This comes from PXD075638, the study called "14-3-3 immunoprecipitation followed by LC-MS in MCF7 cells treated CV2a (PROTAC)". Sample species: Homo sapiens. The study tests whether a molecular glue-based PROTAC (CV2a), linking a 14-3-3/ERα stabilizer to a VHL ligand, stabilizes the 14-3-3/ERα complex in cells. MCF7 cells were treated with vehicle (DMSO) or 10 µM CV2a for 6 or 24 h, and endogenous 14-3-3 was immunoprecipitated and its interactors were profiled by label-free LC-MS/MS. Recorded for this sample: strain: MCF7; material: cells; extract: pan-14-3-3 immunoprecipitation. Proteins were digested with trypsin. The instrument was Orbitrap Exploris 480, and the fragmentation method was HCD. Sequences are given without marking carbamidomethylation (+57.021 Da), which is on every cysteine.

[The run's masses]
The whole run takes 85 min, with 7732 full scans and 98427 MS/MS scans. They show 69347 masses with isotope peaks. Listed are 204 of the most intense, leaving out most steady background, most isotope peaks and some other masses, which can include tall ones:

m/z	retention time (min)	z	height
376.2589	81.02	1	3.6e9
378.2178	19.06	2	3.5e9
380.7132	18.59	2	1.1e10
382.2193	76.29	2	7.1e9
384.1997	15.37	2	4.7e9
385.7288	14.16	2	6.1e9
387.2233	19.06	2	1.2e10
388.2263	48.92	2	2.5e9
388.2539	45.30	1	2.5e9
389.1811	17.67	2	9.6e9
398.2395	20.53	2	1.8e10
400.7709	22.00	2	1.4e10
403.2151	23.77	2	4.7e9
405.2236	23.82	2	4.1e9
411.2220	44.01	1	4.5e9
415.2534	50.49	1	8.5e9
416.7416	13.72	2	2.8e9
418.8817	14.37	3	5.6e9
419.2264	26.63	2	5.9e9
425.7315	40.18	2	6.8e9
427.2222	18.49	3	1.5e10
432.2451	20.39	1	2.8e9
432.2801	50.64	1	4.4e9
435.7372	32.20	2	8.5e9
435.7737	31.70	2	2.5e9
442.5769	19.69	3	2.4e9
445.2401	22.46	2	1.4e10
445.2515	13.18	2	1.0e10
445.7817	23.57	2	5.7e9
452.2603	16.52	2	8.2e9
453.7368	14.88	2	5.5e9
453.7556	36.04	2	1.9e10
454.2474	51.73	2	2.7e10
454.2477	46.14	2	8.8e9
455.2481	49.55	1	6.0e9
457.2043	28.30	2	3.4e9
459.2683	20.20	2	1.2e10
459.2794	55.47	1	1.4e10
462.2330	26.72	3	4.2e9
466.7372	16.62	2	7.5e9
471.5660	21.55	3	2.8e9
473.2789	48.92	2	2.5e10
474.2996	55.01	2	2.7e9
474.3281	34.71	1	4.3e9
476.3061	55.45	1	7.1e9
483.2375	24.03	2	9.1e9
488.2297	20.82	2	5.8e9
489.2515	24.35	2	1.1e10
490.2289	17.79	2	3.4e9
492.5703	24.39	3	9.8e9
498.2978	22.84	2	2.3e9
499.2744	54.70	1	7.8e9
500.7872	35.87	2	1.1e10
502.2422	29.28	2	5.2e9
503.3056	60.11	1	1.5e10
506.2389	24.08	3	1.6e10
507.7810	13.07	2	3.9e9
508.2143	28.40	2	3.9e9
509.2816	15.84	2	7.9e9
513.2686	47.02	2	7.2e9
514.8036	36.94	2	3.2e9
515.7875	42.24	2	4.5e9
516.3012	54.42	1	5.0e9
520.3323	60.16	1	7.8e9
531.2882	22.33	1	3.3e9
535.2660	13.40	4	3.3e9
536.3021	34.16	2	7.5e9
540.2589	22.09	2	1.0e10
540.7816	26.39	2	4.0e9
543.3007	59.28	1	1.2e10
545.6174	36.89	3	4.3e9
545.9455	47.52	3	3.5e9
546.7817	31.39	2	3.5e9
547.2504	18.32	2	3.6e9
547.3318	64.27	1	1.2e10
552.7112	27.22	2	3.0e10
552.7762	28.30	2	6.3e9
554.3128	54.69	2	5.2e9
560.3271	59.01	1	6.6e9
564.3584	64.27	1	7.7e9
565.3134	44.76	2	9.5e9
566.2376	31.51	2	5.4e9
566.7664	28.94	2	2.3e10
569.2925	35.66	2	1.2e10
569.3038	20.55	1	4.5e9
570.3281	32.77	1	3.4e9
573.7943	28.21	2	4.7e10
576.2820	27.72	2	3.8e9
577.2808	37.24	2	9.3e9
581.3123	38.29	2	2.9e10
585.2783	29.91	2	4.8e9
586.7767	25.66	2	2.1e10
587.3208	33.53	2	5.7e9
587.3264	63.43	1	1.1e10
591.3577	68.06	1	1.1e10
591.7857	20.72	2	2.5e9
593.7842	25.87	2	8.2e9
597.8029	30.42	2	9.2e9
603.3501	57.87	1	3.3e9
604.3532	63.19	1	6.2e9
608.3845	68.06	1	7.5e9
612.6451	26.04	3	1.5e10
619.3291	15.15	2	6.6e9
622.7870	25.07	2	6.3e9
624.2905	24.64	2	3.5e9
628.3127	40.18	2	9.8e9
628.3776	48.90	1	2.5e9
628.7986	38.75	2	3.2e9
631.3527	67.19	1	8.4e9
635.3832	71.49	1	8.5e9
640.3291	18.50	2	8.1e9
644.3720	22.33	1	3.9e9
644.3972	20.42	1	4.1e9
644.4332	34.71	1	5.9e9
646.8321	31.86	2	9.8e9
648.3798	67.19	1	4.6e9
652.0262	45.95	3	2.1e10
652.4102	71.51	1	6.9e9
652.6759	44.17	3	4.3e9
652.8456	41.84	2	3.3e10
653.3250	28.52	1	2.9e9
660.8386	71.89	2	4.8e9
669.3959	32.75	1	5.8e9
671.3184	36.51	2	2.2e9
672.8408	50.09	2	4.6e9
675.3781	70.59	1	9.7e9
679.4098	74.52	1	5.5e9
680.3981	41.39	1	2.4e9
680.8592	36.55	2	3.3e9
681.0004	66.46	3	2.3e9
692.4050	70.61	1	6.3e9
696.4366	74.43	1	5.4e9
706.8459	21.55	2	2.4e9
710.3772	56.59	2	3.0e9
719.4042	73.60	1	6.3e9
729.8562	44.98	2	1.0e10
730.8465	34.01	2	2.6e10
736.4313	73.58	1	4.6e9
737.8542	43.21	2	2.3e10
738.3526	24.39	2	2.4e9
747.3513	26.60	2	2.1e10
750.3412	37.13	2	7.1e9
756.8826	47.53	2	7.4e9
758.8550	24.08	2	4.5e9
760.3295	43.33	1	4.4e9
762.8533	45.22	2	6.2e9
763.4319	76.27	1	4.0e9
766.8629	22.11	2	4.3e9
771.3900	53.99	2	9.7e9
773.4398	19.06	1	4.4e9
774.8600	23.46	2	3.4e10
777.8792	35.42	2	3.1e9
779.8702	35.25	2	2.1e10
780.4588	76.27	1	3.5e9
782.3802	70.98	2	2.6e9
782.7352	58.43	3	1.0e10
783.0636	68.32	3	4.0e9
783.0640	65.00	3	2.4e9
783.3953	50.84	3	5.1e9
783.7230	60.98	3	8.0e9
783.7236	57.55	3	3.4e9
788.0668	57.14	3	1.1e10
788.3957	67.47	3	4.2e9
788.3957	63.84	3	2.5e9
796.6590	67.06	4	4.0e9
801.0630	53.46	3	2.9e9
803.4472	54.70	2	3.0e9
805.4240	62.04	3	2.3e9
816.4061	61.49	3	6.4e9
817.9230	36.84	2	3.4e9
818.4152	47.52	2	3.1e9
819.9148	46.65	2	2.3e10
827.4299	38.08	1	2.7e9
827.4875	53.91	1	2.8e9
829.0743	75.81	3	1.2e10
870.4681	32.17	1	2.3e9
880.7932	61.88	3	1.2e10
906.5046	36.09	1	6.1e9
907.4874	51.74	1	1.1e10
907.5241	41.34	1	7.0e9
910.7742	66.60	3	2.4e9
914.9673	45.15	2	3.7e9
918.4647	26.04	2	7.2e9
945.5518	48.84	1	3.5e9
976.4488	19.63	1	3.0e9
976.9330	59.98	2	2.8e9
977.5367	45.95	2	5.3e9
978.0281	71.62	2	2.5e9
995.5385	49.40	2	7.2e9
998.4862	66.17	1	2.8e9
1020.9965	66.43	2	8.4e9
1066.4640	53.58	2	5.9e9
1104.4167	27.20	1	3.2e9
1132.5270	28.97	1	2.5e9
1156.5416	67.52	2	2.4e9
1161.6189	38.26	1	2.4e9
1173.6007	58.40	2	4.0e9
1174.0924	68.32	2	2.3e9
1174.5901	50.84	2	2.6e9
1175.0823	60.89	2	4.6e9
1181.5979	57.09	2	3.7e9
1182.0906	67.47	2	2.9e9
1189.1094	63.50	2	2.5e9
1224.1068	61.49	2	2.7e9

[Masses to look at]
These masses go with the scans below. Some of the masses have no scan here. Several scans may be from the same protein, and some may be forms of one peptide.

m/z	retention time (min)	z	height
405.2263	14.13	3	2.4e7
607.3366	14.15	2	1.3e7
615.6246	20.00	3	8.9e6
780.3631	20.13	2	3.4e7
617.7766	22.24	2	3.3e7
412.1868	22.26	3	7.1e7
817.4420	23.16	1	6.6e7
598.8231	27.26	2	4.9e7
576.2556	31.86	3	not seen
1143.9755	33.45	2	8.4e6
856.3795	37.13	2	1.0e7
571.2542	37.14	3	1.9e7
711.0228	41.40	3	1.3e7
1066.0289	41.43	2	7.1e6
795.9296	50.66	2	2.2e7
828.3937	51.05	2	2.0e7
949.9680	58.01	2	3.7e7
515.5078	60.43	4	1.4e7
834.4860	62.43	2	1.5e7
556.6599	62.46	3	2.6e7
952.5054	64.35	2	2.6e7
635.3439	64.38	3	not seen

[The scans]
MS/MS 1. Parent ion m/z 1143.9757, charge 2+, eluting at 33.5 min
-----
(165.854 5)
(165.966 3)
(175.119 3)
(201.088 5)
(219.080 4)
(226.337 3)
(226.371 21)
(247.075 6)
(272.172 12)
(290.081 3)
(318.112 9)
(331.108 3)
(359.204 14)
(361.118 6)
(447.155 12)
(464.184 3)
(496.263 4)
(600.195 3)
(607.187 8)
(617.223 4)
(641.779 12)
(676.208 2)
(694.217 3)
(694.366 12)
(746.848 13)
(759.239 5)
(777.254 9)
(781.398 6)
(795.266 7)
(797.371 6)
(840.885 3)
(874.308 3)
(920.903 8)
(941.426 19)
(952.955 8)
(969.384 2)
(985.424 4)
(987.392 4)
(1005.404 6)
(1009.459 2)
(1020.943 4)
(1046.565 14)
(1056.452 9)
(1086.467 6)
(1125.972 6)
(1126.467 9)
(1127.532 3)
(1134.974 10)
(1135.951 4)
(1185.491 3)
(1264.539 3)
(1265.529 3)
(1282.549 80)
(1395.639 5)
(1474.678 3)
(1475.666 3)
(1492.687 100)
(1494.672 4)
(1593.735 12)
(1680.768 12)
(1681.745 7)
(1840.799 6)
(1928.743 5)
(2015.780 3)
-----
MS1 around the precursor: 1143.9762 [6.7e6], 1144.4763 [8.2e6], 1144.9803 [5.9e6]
Match: DMAECSTPLPEDCSPTHSPR
Match confidence: 99%
Source protein: A-kinase anchor protein 13 (AKAP13, Q12802)
Explained peaks: {"y13": 1492.69, "y11": 1282.55, "y8": 941.43, "y3": 359.20, "y13²⁺": 746.85, "y2": 272.17, "b4": 447.16, "y6": 694.37, "y11²⁺": 641.78, "y15": 1680.77, "y14": 1593.74, "prec-H2O²⁺": 1134.97, "b3": 318.11, "y9": 1056.45, "b7-H2O": 777.25, "b5": 607.19, "y16²⁺": 920.90, "b7": 795.27, "y14²⁺": 797.37, "b2": 247.08, "int(AEC)": 361.12, "y7": 781.40, "b9": 1005.40, "y16": 1840.80, "y19²⁺": 1086.47, "y12": 1395.64, "int(AE)": 201.09, "b17": 1928.74, "y18²⁺": 1020.94, "y17²⁺": 985.42, "y4": 496.26, "a2": 219.08, "b9-H2O": 987.39, "b18": 2015.78, "y13-NH3": 1475.67, "y1": 175.12, "b6": 694.22, "y11-NH3": 1265.53, "y15²⁺": 840.89, "b8-H2O": 874.31, "y10": 1185.49, "y11-H2O": 1264.54, "y13-H2O": 1474.68, "int(EC)": 290.08, "b6-H2O": 676.21}

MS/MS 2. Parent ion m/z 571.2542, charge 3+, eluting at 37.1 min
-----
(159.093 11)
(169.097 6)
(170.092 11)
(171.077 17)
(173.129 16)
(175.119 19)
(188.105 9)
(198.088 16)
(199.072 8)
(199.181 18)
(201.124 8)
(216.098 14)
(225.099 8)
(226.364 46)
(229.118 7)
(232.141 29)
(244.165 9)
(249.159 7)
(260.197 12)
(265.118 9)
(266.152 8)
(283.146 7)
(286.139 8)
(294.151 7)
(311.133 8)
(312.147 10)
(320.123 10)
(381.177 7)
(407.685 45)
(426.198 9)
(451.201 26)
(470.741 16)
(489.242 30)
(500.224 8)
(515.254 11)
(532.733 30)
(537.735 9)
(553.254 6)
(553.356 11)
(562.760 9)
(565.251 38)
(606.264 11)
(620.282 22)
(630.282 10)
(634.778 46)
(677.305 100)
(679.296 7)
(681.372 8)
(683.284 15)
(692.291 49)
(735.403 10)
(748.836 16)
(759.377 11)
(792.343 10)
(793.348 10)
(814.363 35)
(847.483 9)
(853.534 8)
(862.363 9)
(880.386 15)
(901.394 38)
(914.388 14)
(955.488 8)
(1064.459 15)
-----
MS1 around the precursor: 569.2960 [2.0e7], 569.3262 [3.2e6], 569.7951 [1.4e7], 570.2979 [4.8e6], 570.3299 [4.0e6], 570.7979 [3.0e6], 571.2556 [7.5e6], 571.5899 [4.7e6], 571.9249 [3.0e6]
Match: QSLDGFYSHGMGAEGR
Match confidence: 99%
Source protein: A-kinase anchor protein 13 (AKAP13, Q12802)
Explained peaks: {"y7": 677.31, "y13²⁺": 692.29, "y12²⁺": 634.78, "y8²⁺": 407.69, "y9": 901.39, "prec-H2O³⁺": 565.25, "y8": 814.36, "y10²⁺": 532.73, "y5": 489.24, "y2": 232.14, "y9²⁺": 451.20, "y6": 620.28, "y1": 175.12, "y14²⁺": 748.84, "b2-H2O": 198.09, "int(SL-CO)": 173.13, "b8-H2O": 880.39, "y10": 1064.46, "y13-H2O²⁺": 683.28, "b2": 216.10, "y11²⁺": 606.26, "int(DGF)": 320.12, "b7-H2O": 793.35, "y15²⁺": 792.34, "a2": 188.11, "b4-H2O": 426.20, "b10-H2O²⁺": 537.74, "int(SH)": 225.10, "int(SL)": 201.12, "b2-NH3": 199.07, "int(LDG)": 286.14, "int(LD)": 229.12}

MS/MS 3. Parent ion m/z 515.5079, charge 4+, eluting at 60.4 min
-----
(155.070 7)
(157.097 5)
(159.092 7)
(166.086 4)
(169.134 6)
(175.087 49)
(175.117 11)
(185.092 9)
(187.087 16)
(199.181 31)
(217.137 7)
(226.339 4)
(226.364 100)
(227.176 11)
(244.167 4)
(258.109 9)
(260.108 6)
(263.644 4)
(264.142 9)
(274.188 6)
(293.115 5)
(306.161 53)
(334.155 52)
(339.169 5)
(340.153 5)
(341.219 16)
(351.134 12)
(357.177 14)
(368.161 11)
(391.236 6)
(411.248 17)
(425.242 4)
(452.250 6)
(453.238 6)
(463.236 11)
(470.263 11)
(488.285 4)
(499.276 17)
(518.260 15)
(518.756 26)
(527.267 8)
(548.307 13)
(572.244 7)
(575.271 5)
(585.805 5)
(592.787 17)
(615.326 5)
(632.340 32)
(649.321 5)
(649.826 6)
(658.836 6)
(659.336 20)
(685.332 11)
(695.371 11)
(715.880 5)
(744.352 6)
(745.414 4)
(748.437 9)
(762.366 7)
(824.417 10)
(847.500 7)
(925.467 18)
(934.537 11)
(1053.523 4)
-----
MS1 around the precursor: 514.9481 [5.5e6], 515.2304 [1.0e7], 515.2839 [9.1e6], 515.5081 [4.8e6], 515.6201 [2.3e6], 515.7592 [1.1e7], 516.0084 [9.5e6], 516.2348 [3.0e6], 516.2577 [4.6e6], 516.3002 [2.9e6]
Match: QEVIYELMQTEFHHVR
Match confidence: 99%
Source protein: A-kinase anchor protein 13 (AKAP13, Q12802)
Explained peaks: {"y8-NH3²⁺": 518.76, "y7": 925.47, "y3": 411.25, "y9²⁺": 592.79, "y8-H2O²⁺": 518.26, "b3": 357.18, "y4": 548.31, "y5": 695.37, "b4": 470.26, "y1": 175.12, "y7²⁺": 463.24, "y6": 824.42, "b2": 258.11, "y8²⁺": 527.27, "b6": 762.37, "y2": 274.19, "b4-H2O": 452.25, "y10²⁺ M+1": 649.83, "b6-H2O": 744.35, "b4-NH3": 453.24, "y10²⁺": 649.32, "b3-NH3": 340.15, "b3-H2O": 339.17, "y8": 1053.52}

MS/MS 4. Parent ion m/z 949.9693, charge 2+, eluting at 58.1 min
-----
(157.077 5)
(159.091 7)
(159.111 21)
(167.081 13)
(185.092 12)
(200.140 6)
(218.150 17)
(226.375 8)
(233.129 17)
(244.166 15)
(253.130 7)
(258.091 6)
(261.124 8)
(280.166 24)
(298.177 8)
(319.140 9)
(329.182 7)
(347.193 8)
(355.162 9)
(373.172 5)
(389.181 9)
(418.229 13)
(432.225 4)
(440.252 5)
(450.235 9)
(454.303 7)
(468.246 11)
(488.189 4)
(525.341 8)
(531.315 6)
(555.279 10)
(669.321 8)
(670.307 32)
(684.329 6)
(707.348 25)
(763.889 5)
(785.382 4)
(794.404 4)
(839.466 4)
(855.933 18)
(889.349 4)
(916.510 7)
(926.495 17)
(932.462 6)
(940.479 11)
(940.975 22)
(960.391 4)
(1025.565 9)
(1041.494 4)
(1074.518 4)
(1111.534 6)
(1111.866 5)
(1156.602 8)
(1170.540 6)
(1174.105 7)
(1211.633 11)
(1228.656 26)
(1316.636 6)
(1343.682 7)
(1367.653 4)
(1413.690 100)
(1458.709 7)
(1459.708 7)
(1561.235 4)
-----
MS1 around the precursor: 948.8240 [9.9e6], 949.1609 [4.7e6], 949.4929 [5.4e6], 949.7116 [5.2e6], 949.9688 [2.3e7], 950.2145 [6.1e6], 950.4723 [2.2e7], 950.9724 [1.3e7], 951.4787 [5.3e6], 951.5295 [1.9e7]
Match: STPSLPCMVSAQDAPLPK
Match confidence: 99%
Source protein: A-kinase anchor protein 13 (AKAP13, Q12802)
Explained peaks: {"y13": 1413.69, "y13²⁺": 707.35, "int(PSL-H2O)": 280.17, "prec-H2O²⁺": 940.98, "y16²⁺": 855.93, "y9": 926.50, "y2": 244.17, "b5-H2O": 468.25, "y10": 1025.57, "b4-H2O": 355.16, "y11": 1156.60, "int(PSL)": 298.18, "y5": 525.34, "y4": 454.30, "y12": 1316.64, "b4": 373.17, "y14²⁺": 763.89, "y8": 839.47}

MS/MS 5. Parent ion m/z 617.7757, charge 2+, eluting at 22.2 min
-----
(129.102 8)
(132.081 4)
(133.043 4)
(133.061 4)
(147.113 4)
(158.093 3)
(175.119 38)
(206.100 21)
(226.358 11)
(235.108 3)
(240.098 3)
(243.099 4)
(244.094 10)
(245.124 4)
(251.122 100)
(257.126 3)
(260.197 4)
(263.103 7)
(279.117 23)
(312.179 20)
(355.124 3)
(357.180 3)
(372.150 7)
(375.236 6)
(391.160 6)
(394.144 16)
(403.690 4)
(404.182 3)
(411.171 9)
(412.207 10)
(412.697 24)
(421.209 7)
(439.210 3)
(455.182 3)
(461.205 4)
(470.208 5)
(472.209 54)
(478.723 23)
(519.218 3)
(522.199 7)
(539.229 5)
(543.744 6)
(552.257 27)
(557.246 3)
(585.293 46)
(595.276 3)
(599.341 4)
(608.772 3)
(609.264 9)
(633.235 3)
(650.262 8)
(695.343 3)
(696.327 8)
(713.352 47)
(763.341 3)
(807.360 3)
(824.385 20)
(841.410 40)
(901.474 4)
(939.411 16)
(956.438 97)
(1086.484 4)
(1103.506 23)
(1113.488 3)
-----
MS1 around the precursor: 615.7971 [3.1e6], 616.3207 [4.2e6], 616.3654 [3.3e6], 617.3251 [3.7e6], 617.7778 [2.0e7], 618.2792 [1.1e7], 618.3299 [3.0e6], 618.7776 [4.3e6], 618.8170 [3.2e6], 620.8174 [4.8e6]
Match: MFDQQICHR
Match confidence: 99%
Source protein: A-kinase anchor protein 13 (AKAP13, Q12802)
Explained peaks: {"a2": 251.12, "y7": 956.44, "y3": 472.21, "y5": 713.35, "y4": 585.29, "y6": 841.41, "y1": 175.12, "y8²⁺": 552.26, "y6-NH3²⁺": 412.70, "b2": 279.12, "y8": 1103.51, "y7²⁺": 478.72, "y6-NH3": 824.39, "y2": 312.18, "b3": 394.14, "y7-NH3": 939.41, "int(DQ)": 244.09, "prec-NH3²⁺": 609.26, "y5-NH3": 696.33, "b5": 650.26, "y6²⁺": 421.21, "b4": 522.20, "int(DQQ)": 372.15, "int(FD)": 263.10, "y8-NH3²⁺": 543.74, "int(FDQ)": 391.16, "y7-NH3²⁺": 470.21, "immonium C(cam)": 133.04, "y8-NH3": 1086.48, "y1-NH3": 158.09, "y5²⁺": 357.18, "int(QQ)": 257.13, "int(FDQQ)": 519.22, "y3-NH3": 455.18, "prec-H2O²⁺": 608.77, "int(FD-CO)": 235.11, "b5-NH3": 633.24, "b6": 763.34}

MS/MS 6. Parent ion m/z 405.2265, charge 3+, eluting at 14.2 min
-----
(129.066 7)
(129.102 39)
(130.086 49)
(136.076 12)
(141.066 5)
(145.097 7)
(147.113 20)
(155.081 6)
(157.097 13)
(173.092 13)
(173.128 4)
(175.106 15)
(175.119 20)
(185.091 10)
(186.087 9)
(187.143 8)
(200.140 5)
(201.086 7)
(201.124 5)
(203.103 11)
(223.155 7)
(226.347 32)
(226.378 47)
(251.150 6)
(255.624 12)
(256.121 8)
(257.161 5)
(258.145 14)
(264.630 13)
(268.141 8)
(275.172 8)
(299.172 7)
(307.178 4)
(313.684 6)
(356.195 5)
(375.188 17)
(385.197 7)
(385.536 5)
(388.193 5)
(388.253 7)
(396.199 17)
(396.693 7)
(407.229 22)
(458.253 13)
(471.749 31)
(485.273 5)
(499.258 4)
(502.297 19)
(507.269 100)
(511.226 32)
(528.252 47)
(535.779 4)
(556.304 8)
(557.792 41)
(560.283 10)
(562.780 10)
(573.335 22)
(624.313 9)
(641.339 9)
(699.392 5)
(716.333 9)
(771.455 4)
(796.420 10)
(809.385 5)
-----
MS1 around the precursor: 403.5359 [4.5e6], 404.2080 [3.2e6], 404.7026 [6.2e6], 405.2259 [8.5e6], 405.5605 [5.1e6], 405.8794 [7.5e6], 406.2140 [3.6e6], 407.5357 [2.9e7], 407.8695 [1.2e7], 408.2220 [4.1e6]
Match: QRQDLANLQK
Match confidence: 99%
Source protein: A-kinase anchor protein 13 (AKAP13, Q12802)
Explained peaks: {"y1-NH3": 130.09, "b4": 528.25, "y1-H2O": 129.10, "b4-NH3": 511.23, "y5": 573.34, "y1": 147.11, "y4": 502.30, "b3-NH3": 396.20, "y2-NH3": 258.15, "b4²⁺": 264.63, "b4-H2O²⁺": 255.62, "b5": 641.34, "b5-NH3": 624.31, "b4-NH3²⁺": 256.12, "y2": 275.17, "y5-NH3": 556.30, "b2-NH3": 268.14, "y3": 388.25, "int(LAN)": 299.17, "y2-H2O": 257.16, "y4-NH3": 485.27, "int(NLQ)": 356.20, "b7-NH3": 809.39}

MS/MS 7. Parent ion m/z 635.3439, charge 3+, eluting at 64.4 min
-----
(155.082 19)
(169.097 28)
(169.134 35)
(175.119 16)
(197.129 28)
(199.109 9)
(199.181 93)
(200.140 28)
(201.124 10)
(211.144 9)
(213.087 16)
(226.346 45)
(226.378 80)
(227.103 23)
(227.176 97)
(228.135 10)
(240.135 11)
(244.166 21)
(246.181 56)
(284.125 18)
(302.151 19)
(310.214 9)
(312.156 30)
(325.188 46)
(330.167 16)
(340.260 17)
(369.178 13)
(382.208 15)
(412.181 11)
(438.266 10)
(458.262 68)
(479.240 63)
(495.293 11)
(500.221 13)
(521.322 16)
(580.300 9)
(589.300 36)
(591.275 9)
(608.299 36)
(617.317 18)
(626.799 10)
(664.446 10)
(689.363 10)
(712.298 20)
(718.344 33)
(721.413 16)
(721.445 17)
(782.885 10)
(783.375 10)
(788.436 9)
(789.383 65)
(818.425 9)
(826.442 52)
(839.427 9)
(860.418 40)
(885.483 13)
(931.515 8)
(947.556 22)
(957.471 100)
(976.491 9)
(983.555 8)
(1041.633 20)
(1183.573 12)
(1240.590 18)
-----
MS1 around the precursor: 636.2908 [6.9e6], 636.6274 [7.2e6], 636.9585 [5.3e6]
Match: IILPVQGPEPAAEMPDVK
Match confidence: 99%
Source protein: A-kinase anchor protein 13 (AKAP13, Q12802)
Explained peaks: {"y9": 957.47, "b2": 227.18, "a2": 199.18, "y4": 458.26, "y7": 789.38, "y9²⁺": 479.24, "y2": 246.18, "y8": 860.42, "y5": 589.30, "int(PV-CO)": 169.13, "y6": 718.34, "int(PDV)": 312.16, "int(PA)": 169.10, "int(PV)": 197.13, "int(PE)": 227.10, "b9": 947.56, "int(GP)": 155.08, "y12": 1240.59, "int(GPE)": 284.13, "b3": 340.26, "int(PD)": 213.09, "int(EPAA)": 369.18, "int(PAAEM)": 500.22, "y11": 1183.57, "int(QGPE)": 412.18, "int(PAA)": 240.14, "y15²⁺": 782.89, "b6": 664.45, "int(LPV)": 310.21, "y16²⁺": 839.43, "int(LP)": 211.14, "int(PE-CO)": 199.11}
Looks chimeric with: NIPGITLLNVSK (2+, m/z 634.88): b2 228.14, b3 325.19, b4 382.21, b5 495.29, y10 1041.63

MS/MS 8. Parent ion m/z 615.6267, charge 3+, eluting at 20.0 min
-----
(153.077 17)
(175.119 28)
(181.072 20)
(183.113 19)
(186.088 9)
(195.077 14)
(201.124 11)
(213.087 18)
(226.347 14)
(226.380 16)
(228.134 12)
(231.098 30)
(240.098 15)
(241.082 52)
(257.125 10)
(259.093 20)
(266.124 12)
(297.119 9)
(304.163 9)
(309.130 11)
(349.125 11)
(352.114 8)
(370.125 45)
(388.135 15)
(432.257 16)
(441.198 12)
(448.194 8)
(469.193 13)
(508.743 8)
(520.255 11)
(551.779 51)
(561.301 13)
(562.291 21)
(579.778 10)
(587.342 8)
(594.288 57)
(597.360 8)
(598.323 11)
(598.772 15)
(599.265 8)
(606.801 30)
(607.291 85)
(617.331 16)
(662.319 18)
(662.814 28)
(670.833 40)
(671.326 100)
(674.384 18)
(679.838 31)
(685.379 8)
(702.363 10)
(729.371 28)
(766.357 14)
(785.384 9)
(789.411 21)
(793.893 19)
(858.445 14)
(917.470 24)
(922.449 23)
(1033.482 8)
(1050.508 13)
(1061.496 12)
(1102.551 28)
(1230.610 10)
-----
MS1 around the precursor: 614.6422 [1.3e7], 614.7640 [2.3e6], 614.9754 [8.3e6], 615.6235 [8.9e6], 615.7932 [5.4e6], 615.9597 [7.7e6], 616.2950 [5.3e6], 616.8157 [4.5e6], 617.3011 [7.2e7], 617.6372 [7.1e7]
Match: EEEVQQGQQDLEKER
Match confidence: 99%
Source protein: A-kinase anchor protein 13 (AKAP13, Q12802)
Explained peaks: {"y11-NH3²⁺": 671.33, "y10-NH3²⁺": 607.29, "b2-H2O": 241.08, "y9²⁺": 551.78, "b3-H2O": 370.13, "y11-H2O²⁺": 670.83, "y11²⁺": 679.84, "a2": 231.10, "y10-H2O²⁺": 606.80, "y9": 1102.55, "y1": 175.12, "y12²⁺": 729.37, "y7": 917.47, "y6": 789.41, "b2": 259.09, "y13²⁺": 793.89, "y5": 674.38, "y3": 432.26, "b3": 388.14, "y4": 561.30, "b4-H2O": 469.19, "int(VQ)": 228.13, "int(QQ)": 257.13, "y10": 1230.61, "y2": 304.16, "int(QG)": 186.09, "y13-NH3²⁺": 785.38}

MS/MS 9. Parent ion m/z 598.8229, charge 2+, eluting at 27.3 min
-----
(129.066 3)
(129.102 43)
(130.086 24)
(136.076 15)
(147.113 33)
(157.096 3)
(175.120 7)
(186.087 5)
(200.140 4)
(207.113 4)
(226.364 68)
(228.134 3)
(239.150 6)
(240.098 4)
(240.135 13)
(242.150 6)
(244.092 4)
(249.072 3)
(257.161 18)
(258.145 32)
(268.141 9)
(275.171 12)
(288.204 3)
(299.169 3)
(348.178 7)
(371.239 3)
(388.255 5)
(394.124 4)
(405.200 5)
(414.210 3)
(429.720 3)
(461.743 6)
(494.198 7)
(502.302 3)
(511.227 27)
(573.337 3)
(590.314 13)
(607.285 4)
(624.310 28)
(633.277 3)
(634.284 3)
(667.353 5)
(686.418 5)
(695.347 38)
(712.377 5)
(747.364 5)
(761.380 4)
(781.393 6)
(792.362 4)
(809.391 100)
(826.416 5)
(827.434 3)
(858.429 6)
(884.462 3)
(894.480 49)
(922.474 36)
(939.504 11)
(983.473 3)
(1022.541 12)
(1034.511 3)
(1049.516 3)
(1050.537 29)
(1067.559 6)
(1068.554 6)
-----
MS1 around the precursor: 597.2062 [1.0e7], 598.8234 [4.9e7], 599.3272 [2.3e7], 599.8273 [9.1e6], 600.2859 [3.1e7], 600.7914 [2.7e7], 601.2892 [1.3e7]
Against scan 6, the neutral mass is about 17.03 Da lighter. Shared peaks include that scan's y1, y2, y3, y4 and y5. Moved by the same mass: that scan's b4 to 511.23, b5 to 624.31.
Match: (pyro)-QRQDLANLQK
Match confidence: 99%
Source protein: A-kinase anchor protein 13 (AKAP13, Q12802)
Explained peaks: {"b7": 809.39, "a8": 894.48, "y1-H2O": 129.10, "b6": 695.35, "b8": 922.47, "y1": 147.11, "y2-NH3": 258.15, "b9": 1050.54, "b5": 624.31, "b4": 511.23, "y1-NH3": 130.09, "y2-H2O": 257.16, "prec-NH3²⁺": 590.31, "y2": 275.17, "a9": 1022.54, "b2": 268.14, "b6²⁺": 348.18, "b4-NH3": 494.20, "a7": 781.39, "int(LQ)": 242.15, "b8²⁺": 461.74, "int(AN)": 186.09, "y3": 388.26, "b7²⁺": 405.20, "a6": 667.35, "y6": 686.42, "int(QD)": 244.09, "int(NL-CO)": 200.14, "b5-NH3": 607.29, "b7-NH3": 792.36, "y5": 573.34, "y4": 502.30, "int(NL)": 228.13}

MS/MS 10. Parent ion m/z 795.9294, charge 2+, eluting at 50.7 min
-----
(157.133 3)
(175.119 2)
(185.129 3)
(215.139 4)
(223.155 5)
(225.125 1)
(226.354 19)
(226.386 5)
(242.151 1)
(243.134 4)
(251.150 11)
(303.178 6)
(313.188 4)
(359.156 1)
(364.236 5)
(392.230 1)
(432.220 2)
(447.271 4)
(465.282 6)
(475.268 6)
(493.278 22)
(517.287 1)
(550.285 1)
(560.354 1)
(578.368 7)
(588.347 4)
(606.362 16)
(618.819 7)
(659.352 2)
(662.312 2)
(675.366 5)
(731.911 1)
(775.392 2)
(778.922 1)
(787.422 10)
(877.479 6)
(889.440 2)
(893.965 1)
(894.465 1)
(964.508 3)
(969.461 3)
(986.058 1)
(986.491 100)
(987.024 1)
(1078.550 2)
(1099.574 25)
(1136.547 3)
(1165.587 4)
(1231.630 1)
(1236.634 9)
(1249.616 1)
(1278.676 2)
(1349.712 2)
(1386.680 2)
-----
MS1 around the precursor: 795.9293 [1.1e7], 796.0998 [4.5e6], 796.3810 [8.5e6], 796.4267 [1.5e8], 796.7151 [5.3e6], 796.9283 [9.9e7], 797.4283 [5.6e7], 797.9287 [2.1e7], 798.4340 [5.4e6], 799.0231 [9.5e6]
Match: ALQLSNSPGASSAFLK
Match confidence: 90%
Source protein: A-kinase anchor protein 13 (AKAP13, Q12802)
Explained peaks: {"prec-NH3²⁺": 787.42, "y9": 877.48, "y12": 1165.59, "b3": 313.19, "b2": 185.13, "a2": 157.13, "y10": 964.51, "y13": 1278.68, "y11": 1078.55}

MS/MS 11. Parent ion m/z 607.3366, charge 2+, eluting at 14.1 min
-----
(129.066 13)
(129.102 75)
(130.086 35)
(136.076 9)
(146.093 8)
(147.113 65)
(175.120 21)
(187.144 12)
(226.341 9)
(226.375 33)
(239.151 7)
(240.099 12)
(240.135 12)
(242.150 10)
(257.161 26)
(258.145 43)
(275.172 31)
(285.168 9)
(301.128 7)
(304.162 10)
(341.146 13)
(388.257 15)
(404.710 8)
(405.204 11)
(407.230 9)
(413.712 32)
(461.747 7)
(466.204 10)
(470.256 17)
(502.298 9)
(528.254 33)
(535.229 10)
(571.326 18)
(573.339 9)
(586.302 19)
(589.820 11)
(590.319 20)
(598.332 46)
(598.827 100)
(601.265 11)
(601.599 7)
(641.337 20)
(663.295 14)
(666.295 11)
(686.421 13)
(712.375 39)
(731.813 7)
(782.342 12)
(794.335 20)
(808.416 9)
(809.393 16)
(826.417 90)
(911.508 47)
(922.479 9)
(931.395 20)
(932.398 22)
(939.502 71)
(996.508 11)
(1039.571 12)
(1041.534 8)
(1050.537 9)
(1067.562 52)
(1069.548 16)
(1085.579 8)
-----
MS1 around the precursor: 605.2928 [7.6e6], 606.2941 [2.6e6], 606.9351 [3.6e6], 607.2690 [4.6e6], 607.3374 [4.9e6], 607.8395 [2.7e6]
The same neutral mass as scan 6, in a different charge state and at about the same time. The peaks in common include scan 6's b4, b5, y1, y2, y3, y4 and y5.
Match: QRQDLANLQK
Match confidence: 99%
Source protein: A-kinase anchor protein 13 (AKAP13, Q12802)
Explained peaks: {"prec-NH3²⁺": 598.83, "b7": 826.42, "y1-H2O": 129.10, "b8": 939.50, "y1": 147.11, "b9": 1067.56, "a8": 911.51, "prec-H2O²⁺": 598.33, "y2-NH3": 258.15, "b6": 712.38, "y1-NH3": 130.09, "b4": 528.25, "b7²⁺": 413.71, "y2": 275.17, "y2-H2O": 257.16, "b5": 641.34, "b8²⁺": 470.26, "b7-NH3": 809.39, "y3": 388.26, "y6": 686.42, "a9": 1039.57, "int(LQ)": 242.15, "b8-NH3": 922.48, "b9-NH3": 1050.54, "b2": 285.17, "y5": 573.34, "y4": 502.30, "b7-H2O²⁺": 404.71}

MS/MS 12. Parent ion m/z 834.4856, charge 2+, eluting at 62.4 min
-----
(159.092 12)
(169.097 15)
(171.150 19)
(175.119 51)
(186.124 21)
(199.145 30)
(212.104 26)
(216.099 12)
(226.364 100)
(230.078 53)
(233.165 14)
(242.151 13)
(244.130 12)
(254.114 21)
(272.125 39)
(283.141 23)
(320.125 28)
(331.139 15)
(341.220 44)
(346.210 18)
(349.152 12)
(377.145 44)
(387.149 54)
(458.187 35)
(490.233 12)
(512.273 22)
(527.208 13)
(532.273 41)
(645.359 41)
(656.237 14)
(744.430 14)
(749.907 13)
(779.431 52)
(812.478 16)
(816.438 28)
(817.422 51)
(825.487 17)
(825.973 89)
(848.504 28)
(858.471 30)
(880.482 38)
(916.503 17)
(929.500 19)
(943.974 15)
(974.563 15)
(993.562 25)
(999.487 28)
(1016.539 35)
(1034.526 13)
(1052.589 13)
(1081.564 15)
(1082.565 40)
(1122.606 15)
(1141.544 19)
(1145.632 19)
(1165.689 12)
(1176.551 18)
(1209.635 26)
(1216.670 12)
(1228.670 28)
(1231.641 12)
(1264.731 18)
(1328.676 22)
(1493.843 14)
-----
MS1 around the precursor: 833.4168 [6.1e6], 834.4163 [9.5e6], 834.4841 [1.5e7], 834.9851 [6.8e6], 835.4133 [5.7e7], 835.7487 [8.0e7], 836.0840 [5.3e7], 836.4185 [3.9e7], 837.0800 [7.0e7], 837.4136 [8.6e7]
Match: RLGIPECILLVTQR
Match confidence: 90%
Source protein: A-kinase anchor protein 13 (AKAP13, Q12802)
Explained peaks: {"prec-NH3²⁺": 825.97, "y1": 175.12, "y10": 1228.67, "b11": 1264.73, "prec-H2O²⁺": 825.49, "b13": 1493.84, "b9": 1052.59, "b10": 1165.69}

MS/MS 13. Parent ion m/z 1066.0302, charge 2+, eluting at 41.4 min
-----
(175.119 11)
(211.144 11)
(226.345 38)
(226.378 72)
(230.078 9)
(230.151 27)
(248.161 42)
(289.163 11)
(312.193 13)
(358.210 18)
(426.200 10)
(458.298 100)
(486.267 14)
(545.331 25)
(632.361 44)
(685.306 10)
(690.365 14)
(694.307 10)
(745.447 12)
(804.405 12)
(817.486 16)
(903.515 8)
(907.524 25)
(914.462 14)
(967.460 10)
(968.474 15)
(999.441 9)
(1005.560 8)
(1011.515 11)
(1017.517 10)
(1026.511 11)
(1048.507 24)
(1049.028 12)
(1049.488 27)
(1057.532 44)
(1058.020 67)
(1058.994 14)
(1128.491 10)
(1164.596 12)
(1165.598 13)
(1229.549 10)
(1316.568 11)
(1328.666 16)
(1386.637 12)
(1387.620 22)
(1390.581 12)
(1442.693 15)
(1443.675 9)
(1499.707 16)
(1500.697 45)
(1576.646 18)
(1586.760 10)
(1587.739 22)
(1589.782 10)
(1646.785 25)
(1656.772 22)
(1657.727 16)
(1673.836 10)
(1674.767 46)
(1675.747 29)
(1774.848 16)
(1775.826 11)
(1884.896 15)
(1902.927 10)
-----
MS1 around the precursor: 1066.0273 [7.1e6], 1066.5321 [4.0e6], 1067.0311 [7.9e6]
Match: SK(me)QQGFNYCTSAISSPLTK
Match confidence: 90%
Source protein: A-kinase anchor protein 13 (AKAP13, Q12802)
Explained peaks: {"y4": 458.30, "y6": 632.36, "prec-NH3²⁺": 1057.53, "y2": 248.16, "b2": 230.15, "y5": 545.33, "b3": 358.21, "b13": 1499.71, "y17-NH3": 1884.90, "b6": 690.37, "b4": 486.27, "y11 M+1": 1165.60, "int(PLT)": 312.19, "y11": 1164.60, "y7": 745.45, "b7": 804.41, "b8": 967.46, "b12-NH3²⁺": 685.31, "y9": 903.52}

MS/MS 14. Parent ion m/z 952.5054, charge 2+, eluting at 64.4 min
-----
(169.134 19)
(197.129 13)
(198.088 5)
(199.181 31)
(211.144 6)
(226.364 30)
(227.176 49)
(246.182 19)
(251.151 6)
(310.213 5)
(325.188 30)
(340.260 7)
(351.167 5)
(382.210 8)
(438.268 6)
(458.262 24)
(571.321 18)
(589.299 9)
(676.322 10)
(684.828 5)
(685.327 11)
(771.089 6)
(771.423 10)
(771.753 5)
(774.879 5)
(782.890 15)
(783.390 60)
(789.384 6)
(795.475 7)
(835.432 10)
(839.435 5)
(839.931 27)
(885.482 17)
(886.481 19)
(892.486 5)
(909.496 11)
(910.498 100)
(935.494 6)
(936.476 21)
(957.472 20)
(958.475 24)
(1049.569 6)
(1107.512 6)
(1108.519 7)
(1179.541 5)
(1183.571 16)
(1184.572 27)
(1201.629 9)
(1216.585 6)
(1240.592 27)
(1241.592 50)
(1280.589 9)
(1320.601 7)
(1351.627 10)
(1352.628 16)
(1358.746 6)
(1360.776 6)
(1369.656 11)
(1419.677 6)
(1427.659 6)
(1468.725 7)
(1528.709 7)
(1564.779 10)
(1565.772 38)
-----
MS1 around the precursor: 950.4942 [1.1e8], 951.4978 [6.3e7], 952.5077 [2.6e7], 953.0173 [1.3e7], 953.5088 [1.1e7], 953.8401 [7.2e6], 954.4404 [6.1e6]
The same neutral mass as scan 7, in a different charge state and at about the same time. The peaks in common include scan 7's y4, y5, y7, y9, y11, y12, y15²⁺ and y16²⁺.
Match: IILPVQGPEPAAEMPDVK
Match confidence: 90%
Source protein: A-kinase anchor protein 13 (AKAP13, Q12802)
Explained peaks: {"b2": 227.18, "a2": 199.18, "int(PVQ)": 325.19, "y12": 1240.59, "y4": 458.26, "y9 M+1": 958.48, "y9": 957.47, "y2": 246.18, "y11": 1183.57, "y15²⁺": 782.89, "y15": 1564.78, "y13-NH3": 1351.63, "y5": 589.30, "int(PVQG)": 382.21, "b3": 340.26, "y7": 789.38, "int(LPV)": 310.21, "y16²⁺": 839.44, "y13²⁺": 684.83}

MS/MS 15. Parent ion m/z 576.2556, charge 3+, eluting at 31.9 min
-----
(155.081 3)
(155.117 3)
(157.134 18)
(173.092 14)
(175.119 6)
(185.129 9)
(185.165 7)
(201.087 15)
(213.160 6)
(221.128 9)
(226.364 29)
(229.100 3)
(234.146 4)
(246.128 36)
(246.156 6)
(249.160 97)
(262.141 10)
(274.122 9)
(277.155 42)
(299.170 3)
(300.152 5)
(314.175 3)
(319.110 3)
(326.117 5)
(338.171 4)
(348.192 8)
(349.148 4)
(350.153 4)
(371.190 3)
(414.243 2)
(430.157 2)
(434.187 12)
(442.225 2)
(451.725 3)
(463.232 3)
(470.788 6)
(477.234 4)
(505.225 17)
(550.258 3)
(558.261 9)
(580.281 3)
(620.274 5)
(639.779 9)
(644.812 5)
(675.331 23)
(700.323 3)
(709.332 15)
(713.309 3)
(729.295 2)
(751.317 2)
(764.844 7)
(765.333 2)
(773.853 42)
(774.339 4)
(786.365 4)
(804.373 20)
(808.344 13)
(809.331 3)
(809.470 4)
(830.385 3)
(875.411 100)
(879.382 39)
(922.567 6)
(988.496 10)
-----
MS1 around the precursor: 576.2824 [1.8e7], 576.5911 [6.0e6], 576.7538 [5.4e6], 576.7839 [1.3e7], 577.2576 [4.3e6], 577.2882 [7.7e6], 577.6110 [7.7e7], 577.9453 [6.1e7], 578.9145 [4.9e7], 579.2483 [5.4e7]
Match: AETFGGFDSHQMNASK
Match confidence: 90%
Source protein: A-kinase anchor protein 13 (AKAP13, Q12802)
Explained peaks: {"b2": 201.09, "a2": 173.09, "y12²⁺": 639.78, "y2": 234.15, "y13²⁺": 713.31, "y5": 550.26}
Looks chimeric with: YLAEVAAGDDK (2+, m/z 576.28): y2 262.14, b2 277.16, b3 348.19, y4 434.19, b4 477.23, y5 505.23, y7 675.33, y8 804.37, y9 875.41, y10 988.50

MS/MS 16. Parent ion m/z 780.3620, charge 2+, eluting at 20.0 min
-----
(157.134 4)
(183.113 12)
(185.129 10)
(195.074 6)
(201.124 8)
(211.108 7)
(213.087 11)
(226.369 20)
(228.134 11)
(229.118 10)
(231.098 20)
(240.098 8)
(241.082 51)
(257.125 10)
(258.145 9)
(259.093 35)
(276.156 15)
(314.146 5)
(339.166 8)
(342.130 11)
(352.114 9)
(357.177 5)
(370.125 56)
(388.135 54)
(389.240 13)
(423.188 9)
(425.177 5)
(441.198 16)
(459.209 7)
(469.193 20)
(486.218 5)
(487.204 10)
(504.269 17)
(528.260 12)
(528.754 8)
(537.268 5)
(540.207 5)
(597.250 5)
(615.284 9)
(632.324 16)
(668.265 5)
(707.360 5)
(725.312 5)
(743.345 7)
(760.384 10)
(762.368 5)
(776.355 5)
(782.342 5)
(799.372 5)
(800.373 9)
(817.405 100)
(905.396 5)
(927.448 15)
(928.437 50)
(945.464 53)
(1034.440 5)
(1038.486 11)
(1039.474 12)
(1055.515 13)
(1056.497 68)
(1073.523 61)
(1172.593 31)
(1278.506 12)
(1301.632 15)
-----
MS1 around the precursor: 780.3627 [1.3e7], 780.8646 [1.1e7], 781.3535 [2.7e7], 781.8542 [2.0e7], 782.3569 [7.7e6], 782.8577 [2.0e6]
Compared with scan 8, this peptide measures about 285.15 Da lighter. Recurring here: scan 8's b2 and b3. Shifted by that mass: that scan's y4 to 276.16 (y2 here), y5 to 389.24 (y3 here), y6 to 504.27 (y4 here), y7 to 632.32 (y5 here), y9 to 817.41 (y7 here).
Match: EEEVQQGQQDLEK
Match confidence: 99%
Source protein: A-kinase anchor protein 13 (AKAP13, Q12802)
Explained peaks: {"y7": 817.41, "y9-NH3": 1056.50, "y9": 1073.52, "b3-H2O": 370.13, "b3": 388.14, "y8": 945.46, "b2-H2O": 241.08, "y8-NH3": 928.44, "b2": 259.09, "y10": 1172.59, "b4-H2O": 469.19, "a2": 231.10, "y4": 504.27, "y5": 632.32, "y11": 1301.63, "y2": 276.16, "y8-H2O": 927.45, "y9-H2O": 1055.52, "y3": 389.24, "y9-H2O²⁺": 528.26, "int(VQ)": 228.13, "b4": 487.20, "int(QQ)": 257.13, "y6": 760.38, "int(EV)": 229.12, "y2-H2O": 258.15, "y7-NH3": 800.37, "int(EV-CO)": 201.12, "y9-NH3²⁺": 528.75, "int(EVQ-H2O)": 339.17, "int(EV-H2O)": 211.11, "a4": 459.21, "b6-H2O": 725.31, "int(EVQ)": 357.18, "int(QQG)": 314.15, "b5-H2O": 597.25, "y9²⁺": 537.27, "int(EEVQ)": 486.22}
Looks chimeric with: LAVDEEENADNNTK (2+, m/z 781.35): b2 185.13, y7 776.36, y8 905.40, y9 1034.44, y11 1278.51

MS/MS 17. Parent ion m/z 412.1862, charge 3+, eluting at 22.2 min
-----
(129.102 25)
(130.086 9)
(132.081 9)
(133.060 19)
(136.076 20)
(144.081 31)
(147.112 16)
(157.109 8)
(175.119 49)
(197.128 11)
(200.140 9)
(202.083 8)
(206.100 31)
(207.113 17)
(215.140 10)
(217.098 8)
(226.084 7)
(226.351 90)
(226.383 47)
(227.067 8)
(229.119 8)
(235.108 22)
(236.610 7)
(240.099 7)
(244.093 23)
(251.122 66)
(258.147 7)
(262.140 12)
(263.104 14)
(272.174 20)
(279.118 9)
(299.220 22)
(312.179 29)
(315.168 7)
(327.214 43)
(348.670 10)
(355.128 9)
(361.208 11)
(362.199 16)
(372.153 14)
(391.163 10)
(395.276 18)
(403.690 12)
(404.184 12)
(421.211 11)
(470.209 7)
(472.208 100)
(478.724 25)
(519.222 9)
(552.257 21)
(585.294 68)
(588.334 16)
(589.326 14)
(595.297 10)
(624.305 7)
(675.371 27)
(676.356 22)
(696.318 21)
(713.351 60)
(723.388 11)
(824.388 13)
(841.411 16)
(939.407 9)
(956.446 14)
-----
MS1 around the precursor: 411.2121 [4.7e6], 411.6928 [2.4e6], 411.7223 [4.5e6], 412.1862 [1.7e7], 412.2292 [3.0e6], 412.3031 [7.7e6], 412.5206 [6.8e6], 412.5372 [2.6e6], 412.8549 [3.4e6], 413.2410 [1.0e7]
The same neutral mass as scan 5, at another charge and at about the same time. Shared peaks include that scan's y3, y4, y5, y6, y6²⁺, y7, y7²⁺ and y8²⁺.
Match: MFDQQICHR
Match confidence: 99%
Source protein: A-kinase anchor protein 13 (AKAP13, Q12802)
Explained peaks: {"y3": 472.21, "y4": 585.29, "a2": 251.12, "y5": 713.35, "y1": 175.12, "y2": 312.18, "y7²⁺": 478.72, "int(DQ)": 244.09, "int(FD-CO)": 235.11, "y8²⁺": 552.26, "y5-NH3": 696.32, "y6": 841.41, "y7": 956.45, "int(FD)": 263.10, "int(DQQ)": 372.15, "y6-NH3": 824.39, "y6²⁺": 421.21, "int(FDQ)": 391.16, "y5-NH3²⁺": 348.67, "b2": 279.12, "y7-NH3": 939.41, "int(FDQQ)": 519.22, "y1-H2O": 157.11, "y7-NH3²⁺": 470.21, "y3²⁺": 236.61}

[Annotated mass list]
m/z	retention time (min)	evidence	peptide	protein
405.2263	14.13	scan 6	QRQDLANLQK	AKAP13
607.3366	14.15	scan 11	QRQDLANLQK	AKAP13
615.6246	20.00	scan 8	EEEVQQGQQDLEKER	AKAP13
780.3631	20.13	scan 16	EEEVQQGQQDLEK	AKAP13
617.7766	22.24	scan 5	MFDQQICHR	AKAP13
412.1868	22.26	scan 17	MFDQQICHR	AKAP13
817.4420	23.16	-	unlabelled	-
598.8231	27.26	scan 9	(pyro)-QRQDLANLQK	AKAP13
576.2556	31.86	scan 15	AETFGGFDSHQMNASK	AKAP13
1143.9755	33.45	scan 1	DMAECSTPLPEDCSPTHSPR	AKAP13
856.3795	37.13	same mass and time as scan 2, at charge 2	QSLDGFYSHGMGAEGR	AKAP13
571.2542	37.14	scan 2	QSLDGFYSHGMGAEGR	AKAP13
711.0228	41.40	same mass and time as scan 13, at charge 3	SK(me)QQGFNYCTSAISSPLTK	AKAP13
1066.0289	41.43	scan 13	SK(me)QQGFNYCTSAISSPLTK	AKAP13
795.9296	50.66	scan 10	ALQLSNSPGASSAFLK	AKAP13
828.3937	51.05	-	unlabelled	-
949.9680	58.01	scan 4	STPSLPCMVSAQDAPLPK	AKAP13
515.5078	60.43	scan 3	QEVIYELMQTEFHHVR	AKAP13
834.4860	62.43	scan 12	RLGIPECILLVTQR	AKAP13
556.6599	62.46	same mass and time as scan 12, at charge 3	RLGIPECILLVTQR	AKAP13
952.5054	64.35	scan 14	IILPVQGPEPAAEMPDVK	AKAP13
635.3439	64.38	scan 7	IILPVQGPEPAAEMPDVK	AKAP13

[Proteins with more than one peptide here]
- Scans 1, 2, 3, 4, 5, 6, 7, 8, 9, 10, 11, 12, 13, 14, 15, 16 and 17: 13 peptides of A-kinase anchor protein 13 (AKAP13, Q12802). These scans cover residues 977-992, 1226-1243, 1335-1352, 1506-1521, 1660-1687, 1996-2011, 2136-2149, 2385-2404, 2465-2480, 2580-2589 and 2623-2637 of its 2813 residues.